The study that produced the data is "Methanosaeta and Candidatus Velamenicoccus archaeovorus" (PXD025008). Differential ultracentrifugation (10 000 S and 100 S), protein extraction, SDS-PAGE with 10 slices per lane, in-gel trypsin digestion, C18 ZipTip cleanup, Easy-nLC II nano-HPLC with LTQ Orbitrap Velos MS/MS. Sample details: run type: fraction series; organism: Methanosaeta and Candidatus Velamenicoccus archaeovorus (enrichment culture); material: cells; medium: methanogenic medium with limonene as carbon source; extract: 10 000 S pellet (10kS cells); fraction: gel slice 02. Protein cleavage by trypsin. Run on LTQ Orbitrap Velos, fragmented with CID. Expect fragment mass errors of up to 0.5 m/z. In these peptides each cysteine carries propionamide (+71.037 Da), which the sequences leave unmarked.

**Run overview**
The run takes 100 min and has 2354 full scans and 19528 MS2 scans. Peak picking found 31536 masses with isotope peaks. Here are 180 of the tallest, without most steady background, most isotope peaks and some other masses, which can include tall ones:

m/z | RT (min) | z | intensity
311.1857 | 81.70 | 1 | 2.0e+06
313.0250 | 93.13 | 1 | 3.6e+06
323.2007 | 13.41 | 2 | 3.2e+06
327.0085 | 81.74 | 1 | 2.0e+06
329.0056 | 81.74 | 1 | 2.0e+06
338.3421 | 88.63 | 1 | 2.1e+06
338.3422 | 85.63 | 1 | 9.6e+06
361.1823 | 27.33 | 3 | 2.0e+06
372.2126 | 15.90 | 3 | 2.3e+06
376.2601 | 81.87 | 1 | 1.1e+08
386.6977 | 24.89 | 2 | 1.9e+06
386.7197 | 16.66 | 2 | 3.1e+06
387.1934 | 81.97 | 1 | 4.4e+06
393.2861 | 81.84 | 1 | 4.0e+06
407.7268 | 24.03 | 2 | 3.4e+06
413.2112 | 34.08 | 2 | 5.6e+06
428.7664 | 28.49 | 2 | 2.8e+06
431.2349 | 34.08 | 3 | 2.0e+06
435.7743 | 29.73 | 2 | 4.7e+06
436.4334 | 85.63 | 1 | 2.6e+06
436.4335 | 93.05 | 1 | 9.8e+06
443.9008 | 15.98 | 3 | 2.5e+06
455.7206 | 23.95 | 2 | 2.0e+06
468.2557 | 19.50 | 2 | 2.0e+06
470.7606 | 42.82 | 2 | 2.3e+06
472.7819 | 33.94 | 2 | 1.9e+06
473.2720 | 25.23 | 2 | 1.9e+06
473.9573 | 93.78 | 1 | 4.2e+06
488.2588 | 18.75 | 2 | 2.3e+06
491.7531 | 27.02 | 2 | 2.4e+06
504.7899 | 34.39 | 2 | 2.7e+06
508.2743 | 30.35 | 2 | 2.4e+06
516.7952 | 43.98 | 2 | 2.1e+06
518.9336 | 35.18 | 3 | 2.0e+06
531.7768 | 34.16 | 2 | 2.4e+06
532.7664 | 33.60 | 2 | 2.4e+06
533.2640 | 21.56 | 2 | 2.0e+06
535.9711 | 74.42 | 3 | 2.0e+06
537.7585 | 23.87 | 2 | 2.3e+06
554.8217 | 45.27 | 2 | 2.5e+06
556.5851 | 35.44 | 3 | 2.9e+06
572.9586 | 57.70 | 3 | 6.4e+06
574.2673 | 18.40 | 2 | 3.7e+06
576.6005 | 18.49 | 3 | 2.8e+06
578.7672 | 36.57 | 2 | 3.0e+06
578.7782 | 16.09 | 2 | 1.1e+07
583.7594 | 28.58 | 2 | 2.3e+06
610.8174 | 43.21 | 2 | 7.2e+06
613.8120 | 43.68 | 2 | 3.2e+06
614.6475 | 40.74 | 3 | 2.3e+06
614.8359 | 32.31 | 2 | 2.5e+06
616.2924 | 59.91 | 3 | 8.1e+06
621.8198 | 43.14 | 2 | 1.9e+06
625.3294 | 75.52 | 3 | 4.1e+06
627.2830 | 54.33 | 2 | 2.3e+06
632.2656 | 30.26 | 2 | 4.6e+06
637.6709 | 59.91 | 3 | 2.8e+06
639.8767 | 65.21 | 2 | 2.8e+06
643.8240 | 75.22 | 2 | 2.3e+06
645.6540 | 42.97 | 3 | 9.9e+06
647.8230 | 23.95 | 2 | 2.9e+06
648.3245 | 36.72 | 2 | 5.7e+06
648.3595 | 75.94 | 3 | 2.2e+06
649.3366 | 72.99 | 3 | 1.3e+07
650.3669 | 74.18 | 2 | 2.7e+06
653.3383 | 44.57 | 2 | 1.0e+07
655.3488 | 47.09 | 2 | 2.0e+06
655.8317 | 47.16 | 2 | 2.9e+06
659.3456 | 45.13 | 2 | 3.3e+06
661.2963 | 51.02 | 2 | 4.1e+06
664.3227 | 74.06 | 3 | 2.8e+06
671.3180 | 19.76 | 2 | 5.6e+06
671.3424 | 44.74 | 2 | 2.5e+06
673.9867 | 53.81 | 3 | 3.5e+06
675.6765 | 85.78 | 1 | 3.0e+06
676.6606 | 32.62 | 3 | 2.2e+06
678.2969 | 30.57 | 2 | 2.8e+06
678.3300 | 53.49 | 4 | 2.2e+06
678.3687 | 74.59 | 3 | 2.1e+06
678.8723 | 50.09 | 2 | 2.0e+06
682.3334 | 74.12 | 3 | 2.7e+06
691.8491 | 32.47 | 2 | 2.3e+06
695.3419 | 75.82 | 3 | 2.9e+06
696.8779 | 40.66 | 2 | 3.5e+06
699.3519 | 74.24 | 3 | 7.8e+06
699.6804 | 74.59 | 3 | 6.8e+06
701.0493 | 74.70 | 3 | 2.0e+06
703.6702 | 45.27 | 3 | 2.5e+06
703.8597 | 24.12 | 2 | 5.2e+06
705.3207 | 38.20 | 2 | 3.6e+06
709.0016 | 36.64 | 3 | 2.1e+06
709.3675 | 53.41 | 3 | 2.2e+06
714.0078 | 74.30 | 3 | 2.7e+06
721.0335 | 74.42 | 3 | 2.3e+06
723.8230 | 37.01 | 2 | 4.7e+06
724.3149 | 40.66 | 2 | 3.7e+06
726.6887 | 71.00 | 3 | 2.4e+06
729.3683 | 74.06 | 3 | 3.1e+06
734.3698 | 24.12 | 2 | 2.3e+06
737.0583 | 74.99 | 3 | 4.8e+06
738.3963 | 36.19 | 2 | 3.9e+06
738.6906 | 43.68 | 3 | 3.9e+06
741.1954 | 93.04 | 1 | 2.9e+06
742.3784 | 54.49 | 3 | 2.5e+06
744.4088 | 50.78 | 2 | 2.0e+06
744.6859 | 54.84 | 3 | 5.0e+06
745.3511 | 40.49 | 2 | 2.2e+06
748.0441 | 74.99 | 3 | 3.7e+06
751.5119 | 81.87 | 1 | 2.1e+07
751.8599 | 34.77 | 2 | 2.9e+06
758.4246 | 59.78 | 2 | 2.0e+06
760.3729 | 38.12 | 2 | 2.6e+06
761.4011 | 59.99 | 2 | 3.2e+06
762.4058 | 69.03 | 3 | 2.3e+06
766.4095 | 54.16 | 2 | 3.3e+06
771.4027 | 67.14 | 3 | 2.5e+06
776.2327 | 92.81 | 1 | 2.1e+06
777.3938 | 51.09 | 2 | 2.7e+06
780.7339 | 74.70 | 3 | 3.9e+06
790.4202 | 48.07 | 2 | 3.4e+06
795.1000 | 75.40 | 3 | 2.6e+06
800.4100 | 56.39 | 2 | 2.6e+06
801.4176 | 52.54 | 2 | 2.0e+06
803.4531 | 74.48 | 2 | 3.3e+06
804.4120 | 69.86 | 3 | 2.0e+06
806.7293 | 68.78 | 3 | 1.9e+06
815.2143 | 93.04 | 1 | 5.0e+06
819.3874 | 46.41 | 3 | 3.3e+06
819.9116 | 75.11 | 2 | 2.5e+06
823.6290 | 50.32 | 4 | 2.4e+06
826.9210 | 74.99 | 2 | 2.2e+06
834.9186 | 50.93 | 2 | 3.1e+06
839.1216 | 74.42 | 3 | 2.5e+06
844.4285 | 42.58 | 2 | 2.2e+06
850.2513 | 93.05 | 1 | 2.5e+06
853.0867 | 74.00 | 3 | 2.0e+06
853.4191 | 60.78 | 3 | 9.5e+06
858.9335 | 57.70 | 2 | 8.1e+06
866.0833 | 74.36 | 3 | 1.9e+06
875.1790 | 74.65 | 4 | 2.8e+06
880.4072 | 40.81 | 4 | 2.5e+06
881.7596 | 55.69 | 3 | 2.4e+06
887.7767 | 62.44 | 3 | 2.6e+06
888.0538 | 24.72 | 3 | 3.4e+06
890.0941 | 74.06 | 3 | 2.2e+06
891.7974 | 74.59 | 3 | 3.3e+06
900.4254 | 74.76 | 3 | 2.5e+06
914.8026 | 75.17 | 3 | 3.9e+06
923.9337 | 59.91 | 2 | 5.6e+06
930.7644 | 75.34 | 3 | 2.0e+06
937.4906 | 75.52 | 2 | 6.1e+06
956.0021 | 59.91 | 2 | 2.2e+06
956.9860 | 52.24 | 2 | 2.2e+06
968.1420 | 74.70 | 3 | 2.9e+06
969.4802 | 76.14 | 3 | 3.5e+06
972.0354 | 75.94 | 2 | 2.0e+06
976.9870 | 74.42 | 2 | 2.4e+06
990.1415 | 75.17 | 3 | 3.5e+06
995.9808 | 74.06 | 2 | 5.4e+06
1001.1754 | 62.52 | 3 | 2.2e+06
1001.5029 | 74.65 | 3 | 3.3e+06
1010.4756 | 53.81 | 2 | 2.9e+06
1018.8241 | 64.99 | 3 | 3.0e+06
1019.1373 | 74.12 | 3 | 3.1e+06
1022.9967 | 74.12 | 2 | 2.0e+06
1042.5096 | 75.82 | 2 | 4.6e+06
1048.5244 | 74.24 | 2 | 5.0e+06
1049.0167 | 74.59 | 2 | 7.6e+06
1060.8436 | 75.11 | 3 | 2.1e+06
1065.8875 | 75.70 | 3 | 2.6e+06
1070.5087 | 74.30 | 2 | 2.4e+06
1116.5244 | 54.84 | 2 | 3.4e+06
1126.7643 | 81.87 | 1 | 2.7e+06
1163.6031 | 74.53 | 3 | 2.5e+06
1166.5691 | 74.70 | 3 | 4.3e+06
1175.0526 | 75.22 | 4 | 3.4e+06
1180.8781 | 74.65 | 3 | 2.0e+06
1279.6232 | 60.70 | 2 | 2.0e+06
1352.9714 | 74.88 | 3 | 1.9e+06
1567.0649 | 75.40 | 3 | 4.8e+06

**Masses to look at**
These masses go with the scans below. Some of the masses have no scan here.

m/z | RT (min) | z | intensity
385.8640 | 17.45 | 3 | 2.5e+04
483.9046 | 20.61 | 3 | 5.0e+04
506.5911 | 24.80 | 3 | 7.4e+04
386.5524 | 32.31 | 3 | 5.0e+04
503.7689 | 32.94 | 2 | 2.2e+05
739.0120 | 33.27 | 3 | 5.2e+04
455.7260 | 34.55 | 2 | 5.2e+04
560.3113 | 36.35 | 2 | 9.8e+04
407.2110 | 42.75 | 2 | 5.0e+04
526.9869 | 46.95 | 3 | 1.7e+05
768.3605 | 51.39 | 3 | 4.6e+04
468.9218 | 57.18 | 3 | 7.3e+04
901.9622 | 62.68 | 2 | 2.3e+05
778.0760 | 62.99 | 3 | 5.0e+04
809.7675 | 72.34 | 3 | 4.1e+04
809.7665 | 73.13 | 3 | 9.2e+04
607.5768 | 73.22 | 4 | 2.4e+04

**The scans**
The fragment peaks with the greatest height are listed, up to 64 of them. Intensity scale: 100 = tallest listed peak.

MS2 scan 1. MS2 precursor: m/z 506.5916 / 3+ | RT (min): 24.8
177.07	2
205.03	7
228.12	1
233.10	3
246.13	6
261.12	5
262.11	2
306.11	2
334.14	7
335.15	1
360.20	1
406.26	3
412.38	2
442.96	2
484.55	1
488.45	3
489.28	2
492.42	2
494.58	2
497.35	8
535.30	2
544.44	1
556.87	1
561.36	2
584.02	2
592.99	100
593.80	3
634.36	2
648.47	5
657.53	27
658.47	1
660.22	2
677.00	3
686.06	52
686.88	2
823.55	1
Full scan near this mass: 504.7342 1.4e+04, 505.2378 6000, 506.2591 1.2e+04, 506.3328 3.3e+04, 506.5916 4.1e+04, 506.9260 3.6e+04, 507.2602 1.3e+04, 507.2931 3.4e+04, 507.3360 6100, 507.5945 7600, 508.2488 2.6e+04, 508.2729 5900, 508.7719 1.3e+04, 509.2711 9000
Candidate peptides:
1. FGEPRPAEVETGTK: high, 99%
Fragment ions:
b2 205.03
b3 334.14
y4 406.26
b8++ 442.96
y5 535.30
y11++ 592.99
y6 634.36
y12-H2O++ 648.47
y12++ 657.53
y13-H2O++ 677.00
y13++ 686.06

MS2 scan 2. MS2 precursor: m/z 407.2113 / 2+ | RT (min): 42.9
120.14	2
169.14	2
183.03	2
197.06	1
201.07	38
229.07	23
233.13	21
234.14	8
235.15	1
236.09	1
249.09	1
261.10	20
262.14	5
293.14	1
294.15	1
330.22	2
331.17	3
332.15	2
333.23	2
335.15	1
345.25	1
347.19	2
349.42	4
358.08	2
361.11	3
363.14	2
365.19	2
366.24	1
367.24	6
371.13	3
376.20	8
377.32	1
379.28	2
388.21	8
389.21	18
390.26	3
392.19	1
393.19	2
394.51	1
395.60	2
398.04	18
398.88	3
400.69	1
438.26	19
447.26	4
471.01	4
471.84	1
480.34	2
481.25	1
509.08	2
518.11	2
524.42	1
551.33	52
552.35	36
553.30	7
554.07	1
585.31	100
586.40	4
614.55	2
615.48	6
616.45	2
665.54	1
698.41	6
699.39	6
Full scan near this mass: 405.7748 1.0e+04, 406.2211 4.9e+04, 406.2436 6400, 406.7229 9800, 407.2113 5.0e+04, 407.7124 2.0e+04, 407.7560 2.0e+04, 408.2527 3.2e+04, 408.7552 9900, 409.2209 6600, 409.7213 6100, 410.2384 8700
Candidate peptides:
1. DLFAGYK: fairly high, 90%
Fragment ions:
imm(F) 120.14
a2 201.07
b2 229.07
y3 367.24
b3 376.20
b3 isotope 377.32
precursor-H2O++ 398.04
y4 438.26
b4 447.26
y5 585.31
y5 isotope 586.40
y6 698.41

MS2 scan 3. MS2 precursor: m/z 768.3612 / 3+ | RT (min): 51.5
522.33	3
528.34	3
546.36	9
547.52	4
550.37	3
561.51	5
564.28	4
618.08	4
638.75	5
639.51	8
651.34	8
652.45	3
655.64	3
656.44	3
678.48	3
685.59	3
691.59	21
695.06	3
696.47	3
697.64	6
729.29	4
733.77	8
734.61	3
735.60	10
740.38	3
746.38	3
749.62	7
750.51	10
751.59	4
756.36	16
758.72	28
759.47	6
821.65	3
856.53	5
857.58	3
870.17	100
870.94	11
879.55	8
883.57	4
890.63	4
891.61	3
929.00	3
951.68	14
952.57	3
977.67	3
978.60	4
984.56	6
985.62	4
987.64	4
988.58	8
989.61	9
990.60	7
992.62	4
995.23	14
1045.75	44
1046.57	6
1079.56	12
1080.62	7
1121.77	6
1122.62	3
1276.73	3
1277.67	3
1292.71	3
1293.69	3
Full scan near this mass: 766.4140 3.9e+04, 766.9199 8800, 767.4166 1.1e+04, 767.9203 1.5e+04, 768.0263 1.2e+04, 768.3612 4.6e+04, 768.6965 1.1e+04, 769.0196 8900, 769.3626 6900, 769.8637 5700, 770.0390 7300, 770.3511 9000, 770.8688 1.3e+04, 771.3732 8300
Candidate peptides:
1. VLTSYPGDPYDASRFPEMEK selected as M+1: fairly high, 90%
Fragment ions:
b5-H2O 546.36
b5-H2O isotope 547.52
b5 564.28
y12++ 735.60
y15++ 870.17
y16++ 951.68
y17++ 995.23
y18++ 1045.75

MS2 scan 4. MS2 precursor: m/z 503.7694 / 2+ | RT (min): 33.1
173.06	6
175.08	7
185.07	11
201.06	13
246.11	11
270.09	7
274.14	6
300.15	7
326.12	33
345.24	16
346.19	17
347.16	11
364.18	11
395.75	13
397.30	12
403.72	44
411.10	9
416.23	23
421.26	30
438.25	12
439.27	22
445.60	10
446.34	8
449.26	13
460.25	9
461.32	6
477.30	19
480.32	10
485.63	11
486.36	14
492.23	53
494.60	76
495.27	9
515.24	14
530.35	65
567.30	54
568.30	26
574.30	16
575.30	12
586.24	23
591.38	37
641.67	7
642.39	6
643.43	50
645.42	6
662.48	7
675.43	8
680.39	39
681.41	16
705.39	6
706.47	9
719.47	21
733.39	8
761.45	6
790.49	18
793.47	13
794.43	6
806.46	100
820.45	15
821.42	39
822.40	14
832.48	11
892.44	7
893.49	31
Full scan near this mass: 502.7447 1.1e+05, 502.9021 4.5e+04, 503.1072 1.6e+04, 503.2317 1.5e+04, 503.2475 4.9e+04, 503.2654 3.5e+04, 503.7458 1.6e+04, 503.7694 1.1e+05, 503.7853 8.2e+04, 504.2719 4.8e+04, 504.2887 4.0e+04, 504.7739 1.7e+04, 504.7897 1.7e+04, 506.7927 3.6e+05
Candidate peptides:
1. DTAQVAFVR: high, 99%
Fragment ions:
y1 175.08
b3-H2O 270.09
y2 274.14
y7++ 395.75
b4 416.23
y3 421.26
y8++ 446.34
y4 492.23
precursor-H2O++ 494.60
b5 515.24
b6 586.24
y5 591.38
a7 705.39
y6 719.47
b7 733.39
y7 790.49
b8 832.48

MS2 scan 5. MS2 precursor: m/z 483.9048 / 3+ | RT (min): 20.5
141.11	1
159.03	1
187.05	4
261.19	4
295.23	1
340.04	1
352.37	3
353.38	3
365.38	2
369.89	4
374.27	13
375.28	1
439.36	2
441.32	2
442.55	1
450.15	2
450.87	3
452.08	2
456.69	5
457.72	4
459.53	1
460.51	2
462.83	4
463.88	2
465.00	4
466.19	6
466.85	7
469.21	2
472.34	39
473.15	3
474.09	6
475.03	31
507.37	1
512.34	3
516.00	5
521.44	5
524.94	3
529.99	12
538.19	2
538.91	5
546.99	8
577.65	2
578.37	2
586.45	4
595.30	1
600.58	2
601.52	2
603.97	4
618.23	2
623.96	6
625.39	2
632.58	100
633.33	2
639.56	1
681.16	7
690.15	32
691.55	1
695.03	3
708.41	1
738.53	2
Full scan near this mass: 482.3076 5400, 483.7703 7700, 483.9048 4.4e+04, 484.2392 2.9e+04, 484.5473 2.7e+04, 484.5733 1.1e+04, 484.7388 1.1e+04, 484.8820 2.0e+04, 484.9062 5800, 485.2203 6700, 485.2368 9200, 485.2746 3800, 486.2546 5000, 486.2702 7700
Candidate peptides:
1. ADGNESM[Oxidation]KNLLGGK: high, 99%
Fragment ions:
b2 187.05
y3 261.19
y4 374.27
y4 isotope 375.28
b10-H2O++ 529.99
y10++ 546.99
y11++ 603.97
y12++ 632.58
y13++ 690.15

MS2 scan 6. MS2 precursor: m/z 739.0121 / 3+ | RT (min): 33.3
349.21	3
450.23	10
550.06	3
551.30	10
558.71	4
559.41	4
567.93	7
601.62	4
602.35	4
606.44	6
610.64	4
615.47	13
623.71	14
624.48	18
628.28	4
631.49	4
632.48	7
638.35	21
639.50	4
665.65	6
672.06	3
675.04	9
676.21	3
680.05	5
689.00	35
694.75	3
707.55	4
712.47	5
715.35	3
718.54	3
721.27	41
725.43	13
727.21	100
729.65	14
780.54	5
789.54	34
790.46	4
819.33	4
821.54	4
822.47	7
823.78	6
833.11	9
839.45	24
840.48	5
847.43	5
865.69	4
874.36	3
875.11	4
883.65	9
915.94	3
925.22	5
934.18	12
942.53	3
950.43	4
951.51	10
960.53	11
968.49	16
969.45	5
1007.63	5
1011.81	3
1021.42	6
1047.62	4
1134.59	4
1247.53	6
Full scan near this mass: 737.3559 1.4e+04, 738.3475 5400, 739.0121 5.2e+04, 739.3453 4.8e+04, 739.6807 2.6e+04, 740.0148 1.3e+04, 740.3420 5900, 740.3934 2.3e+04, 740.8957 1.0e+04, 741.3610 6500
Candidate peptides:
1. IAEM[Oxidation]KEEISSLENSSTTCR: high, 99%
Fragment ions:
y2 349.21
y3 450.23
y4 551.30
b10++ 567.93
b11-H2O++ 615.47
b11++ 624.48
y5 638.35
y5 isotope 639.50
b12++ 689.00
b6 718.54
y6 725.43
b14++ 789.54
b15++ 833.11
y7 839.45
y7 isotope 840.48
b7 847.43
b16++ 883.65
b17++ 934.18
y8-H2O 950.43
y16++ 951.51
b8 960.53
y8 968.49
y8 isotope 969.45
b9 1047.62
b10 1134.59

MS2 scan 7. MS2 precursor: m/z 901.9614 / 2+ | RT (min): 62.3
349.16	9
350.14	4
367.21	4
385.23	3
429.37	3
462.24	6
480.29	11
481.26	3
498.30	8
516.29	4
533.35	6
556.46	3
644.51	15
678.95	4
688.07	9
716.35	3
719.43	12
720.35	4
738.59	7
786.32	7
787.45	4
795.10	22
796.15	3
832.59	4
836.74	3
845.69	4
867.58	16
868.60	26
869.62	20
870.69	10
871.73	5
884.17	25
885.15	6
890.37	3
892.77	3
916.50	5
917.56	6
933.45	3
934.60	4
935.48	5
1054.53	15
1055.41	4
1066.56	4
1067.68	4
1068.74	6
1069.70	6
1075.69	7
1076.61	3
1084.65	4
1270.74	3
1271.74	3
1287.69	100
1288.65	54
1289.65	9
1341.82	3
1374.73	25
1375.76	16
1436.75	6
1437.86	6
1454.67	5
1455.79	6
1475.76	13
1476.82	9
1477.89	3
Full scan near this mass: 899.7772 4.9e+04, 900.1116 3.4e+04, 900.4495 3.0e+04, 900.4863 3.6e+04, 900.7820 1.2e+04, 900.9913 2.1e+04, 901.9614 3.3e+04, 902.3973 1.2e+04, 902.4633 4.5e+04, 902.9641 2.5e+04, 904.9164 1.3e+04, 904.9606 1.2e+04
Candidate peptides: unassigned

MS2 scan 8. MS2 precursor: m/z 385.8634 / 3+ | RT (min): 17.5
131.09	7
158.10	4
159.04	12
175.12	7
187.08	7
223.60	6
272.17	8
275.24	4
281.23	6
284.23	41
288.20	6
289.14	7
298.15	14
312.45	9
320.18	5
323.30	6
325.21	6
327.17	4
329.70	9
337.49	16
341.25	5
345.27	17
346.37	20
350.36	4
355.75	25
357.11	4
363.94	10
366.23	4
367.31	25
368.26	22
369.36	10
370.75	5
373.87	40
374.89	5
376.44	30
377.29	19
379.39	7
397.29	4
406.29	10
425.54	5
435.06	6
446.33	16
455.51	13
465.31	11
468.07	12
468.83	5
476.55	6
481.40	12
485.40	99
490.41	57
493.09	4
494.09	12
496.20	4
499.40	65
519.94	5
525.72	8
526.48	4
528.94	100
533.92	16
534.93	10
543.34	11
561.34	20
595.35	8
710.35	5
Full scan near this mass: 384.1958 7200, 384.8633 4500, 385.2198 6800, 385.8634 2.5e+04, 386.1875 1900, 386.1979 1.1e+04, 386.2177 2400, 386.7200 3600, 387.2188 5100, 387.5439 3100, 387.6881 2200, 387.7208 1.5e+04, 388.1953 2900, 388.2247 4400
Candidate peptides:
1. SAEHAVDTGLR: high, 99%
Fragment ions:
a2 131.09
b2 159.04
y1 175.12
y5++ 281.23
b6++ 298.15
y3 345.27
b7++ 355.75
y7++ 366.23
b8++ 406.29
y4 446.33
y9-H2O++ 490.41
b5 496.20
y9++ 499.40
y5 561.34
b6 595.35
b7 710.35

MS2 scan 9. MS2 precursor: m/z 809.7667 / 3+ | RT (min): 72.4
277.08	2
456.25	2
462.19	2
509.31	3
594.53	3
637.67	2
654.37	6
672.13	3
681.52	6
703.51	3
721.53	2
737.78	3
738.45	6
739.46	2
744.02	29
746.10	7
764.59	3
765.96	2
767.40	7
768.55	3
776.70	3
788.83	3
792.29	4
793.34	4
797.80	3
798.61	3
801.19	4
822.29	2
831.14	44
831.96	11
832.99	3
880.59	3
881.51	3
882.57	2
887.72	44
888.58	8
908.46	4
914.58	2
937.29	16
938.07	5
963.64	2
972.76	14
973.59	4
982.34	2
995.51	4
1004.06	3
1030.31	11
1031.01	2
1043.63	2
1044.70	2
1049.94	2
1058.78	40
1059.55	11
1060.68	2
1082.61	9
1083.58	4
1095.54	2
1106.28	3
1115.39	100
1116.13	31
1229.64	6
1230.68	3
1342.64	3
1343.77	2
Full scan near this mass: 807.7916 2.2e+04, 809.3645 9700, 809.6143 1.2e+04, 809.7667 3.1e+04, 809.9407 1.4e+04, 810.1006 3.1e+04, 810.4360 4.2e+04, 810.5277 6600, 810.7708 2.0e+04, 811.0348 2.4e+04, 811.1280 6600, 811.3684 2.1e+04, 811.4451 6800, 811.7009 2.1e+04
Candidate peptides:
1. VVLGDAVIGLESSGLHSN[Deamidated]GFSLVR: fairly high, 90%
Fragment ions:
b7 654.37
y22+++ 744.02
b8 767.40
b8 isotope 768.55
y16++ 831.14
y17++ 887.72
y18++ 937.29
y19++ 972.76
y20++ 1030.31
y21++ 1058.78
y22++ 1115.39

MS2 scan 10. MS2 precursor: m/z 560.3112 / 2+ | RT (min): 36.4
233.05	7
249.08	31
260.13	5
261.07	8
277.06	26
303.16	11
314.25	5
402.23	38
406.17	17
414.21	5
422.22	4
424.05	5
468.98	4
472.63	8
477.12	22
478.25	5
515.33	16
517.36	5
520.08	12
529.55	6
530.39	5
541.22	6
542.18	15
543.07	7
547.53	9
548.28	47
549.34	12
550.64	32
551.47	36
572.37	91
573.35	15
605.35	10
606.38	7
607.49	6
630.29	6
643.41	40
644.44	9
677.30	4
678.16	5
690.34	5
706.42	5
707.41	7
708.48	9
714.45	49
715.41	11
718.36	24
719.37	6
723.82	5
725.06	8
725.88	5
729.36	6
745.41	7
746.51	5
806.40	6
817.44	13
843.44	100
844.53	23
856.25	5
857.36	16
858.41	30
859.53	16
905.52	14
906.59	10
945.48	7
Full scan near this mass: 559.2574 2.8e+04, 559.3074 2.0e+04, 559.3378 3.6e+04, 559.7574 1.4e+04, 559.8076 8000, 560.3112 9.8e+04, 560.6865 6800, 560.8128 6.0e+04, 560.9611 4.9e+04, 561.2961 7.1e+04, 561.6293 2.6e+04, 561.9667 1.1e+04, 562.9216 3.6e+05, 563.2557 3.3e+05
Candidate peptides:
1. YLEAAGIVQR: high, 99%
Fragment ions:
a2 249.08
b2 277.06
y2 303.16
y3 402.23
b3 406.17
y8++ 422.22
b4 477.12
b4 isotope 478.25
y4 515.33
b5 548.28
b5 isotope 549.34
precursor-H2O++ 551.47
y5 572.37
y5 isotope 573.35
b6 605.35
y6 643.41
y6 isotope 644.44
a7 690.34
y7 714.45
y7 isotope 715.41
b7 718.36
b7 isotope 719.37
b8 817.44
y8 843.44
y8 isotope 844.53
b9 945.48

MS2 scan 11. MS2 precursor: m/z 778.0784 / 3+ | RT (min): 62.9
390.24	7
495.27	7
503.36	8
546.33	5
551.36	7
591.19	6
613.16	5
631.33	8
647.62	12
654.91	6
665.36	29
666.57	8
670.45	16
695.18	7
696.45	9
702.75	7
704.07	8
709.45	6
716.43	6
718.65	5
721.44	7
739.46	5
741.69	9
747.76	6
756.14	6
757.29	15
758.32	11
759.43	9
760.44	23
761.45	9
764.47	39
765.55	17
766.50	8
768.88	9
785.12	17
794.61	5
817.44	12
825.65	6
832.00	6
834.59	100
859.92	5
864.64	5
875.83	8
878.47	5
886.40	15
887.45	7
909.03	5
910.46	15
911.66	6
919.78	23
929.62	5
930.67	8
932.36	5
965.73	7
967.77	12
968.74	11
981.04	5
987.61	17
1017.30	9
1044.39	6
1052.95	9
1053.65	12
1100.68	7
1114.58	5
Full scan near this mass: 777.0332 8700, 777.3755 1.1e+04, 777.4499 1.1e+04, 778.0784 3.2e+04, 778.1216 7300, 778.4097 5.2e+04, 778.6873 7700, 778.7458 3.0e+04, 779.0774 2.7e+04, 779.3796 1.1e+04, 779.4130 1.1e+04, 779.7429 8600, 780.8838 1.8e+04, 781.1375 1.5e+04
Candidate peptides:
1. GGIPAVGIVPNNEDIESPGLLDR: fairly high, 90%
Fragment ions:
b6 495.27
b8 665.36
y6 670.45
y7-H2O 739.46
y7 757.29
b9 764.47
b9 isotope 765.55
y14++ 785.12
b17++ 832.00
y15++ 834.59
y8 886.40
y8 isotope 887.45
b19++ 909.03
y17-H2O++ 910.46
y17++ 919.78
y20++ 1052.95
y10 1114.58

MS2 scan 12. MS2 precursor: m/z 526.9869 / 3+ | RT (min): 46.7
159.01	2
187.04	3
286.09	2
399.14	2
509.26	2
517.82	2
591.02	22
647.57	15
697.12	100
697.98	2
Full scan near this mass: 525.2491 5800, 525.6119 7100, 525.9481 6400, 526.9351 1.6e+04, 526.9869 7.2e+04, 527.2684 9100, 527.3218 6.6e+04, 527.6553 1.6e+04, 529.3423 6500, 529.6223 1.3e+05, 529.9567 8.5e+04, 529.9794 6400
Candidate peptides:
1. SVVLPGEALEVKPIK: low, 60%
2. none of these: low, 40%
Fragment ions:
a2 159.01
b2 187.04
b3 286.09
b4 399.14
y11++ 591.02
y12++ 647.57
y13++ 697.12

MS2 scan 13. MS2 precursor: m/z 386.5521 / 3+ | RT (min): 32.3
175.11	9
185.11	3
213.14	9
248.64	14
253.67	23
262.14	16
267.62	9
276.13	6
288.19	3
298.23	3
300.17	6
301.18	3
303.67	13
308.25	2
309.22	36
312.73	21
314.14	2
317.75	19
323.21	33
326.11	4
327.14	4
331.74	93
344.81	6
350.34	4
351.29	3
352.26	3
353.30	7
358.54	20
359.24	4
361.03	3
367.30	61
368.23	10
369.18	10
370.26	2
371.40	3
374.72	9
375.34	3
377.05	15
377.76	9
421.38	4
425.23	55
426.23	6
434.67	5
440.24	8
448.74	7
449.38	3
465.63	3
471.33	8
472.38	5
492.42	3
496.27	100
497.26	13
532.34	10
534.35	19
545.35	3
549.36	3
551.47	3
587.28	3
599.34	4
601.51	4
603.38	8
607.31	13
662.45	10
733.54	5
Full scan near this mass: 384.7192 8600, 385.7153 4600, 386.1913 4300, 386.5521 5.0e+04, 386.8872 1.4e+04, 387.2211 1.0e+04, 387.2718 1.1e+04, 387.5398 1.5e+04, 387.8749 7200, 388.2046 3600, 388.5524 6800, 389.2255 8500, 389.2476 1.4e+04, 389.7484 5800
Candidate peptides:
1. LHGLLQAYSR: high, 99%
Fragment ions:
y1 175.11
y3++ 213.14
y4++ 248.64
y2 262.14
b5++ 267.62
y5-H2O++ 303.67
b3 308.25
y5++ 312.73
b6++ 331.74
b7++ 367.30
b4 421.38
y3 425.23
y3 isotope 426.23
b8-NH3++ or b8-H2O++ 440.24
b8++ 448.74
b9++ 492.42
y4 496.27
y4 isotope 497.26
b5 534.35
y5-NH3 607.31
b6 662.45
b7 733.54

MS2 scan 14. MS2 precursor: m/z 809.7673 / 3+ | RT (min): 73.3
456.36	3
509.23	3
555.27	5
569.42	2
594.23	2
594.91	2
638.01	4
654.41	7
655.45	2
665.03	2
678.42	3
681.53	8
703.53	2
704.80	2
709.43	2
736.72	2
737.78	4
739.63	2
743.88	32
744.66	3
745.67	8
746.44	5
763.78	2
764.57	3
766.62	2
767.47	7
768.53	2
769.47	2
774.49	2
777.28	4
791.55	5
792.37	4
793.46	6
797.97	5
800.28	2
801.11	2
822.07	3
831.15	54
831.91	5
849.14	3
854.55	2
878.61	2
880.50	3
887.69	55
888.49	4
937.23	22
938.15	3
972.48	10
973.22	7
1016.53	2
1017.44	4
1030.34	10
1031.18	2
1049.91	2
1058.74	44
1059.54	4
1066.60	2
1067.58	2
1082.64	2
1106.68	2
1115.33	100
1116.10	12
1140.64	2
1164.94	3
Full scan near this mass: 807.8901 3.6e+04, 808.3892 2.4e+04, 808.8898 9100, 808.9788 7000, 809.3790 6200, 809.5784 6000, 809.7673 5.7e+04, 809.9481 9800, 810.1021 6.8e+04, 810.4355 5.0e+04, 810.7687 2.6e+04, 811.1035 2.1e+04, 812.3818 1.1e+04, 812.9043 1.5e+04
The same precursor as scan 9. The peaks in common include scan 9's y16++, y17++, y18++, y19++, y20++, y21++, y22++ and y22+++.
Candidate peptides:
1. VVLGDAVIGLESSGLHSN[Deamidated]GFSLVR: fairly high, 95%
Fragment ions:
y9++ 509.23
b6 555.27
y12++ 638.01
b7 654.41
b7 isotope 655.45
y6 678.42
y22+++ 743.88
y14++ 745.67
b8 767.47
b8 isotope 768.53
y7 793.46
y16++ 831.15
y8 880.50
y17++ 887.69
y18++ 937.23
y19++ 972.48
y9 1017.44
y20++ 1030.34
y21++ 1058.74
b11 1066.60
y22++ 1115.33

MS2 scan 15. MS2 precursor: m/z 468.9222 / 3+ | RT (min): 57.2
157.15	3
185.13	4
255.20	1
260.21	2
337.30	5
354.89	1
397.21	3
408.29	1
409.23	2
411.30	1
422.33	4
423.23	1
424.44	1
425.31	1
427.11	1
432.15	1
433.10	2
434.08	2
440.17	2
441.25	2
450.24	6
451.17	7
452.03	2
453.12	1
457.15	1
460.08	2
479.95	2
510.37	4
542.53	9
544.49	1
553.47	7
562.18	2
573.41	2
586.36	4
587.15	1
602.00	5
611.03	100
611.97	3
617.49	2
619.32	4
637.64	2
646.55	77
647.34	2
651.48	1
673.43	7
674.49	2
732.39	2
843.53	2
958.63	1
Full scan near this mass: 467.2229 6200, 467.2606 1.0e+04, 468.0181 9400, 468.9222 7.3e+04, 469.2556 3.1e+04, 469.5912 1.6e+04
Candidate peptides:
1. IADFDGLYIHIK: high, 99%
Fragment ions:
a2 157.15
b2 185.13
y5++ 337.30
y3 397.21
y7++ 422.33
y4 510.37
y9++ 553.47
y10-H2O++ 602.00
y10++ 611.03
b6 619.32
y11++ 646.55
y5 673.43
y5 isotope 674.49
b7 732.39

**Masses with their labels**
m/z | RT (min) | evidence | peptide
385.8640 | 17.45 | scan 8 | SAEHAVDTGLR
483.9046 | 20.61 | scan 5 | ADGNESM[Oxidation]KNLLGGK
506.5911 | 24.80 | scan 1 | FGEPRPAEVETGTK
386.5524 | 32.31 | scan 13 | LHGLLQAYSR
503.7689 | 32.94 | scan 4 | DTAQVAFVR
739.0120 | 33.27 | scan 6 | IAEM[Oxidation]KEEISSLENSSTTCR
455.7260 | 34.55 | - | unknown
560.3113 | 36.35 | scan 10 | YLEAAGIVQR
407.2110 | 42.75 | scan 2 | DLFAGYK
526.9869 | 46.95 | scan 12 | SVVLPGEALEVKPIK (uncertain)
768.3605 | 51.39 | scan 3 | VLTSYPGDPYDASRFPEMEK selected as M+1
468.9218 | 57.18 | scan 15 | IADFDGLYIHIK
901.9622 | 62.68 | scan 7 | unknown
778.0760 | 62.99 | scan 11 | GGIPAVGIVPNNEDIESPGLLDR
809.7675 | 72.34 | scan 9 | VVLGDAVIGLESSGLHSN[Deamidated]GFSLVR
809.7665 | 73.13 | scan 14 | VVLGDAVIGLESSGLHSN[Deamidated]GFSLVR
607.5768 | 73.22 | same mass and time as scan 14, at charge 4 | VVLGDAVIGLESSGLHSN[Deamidated]GFSLVR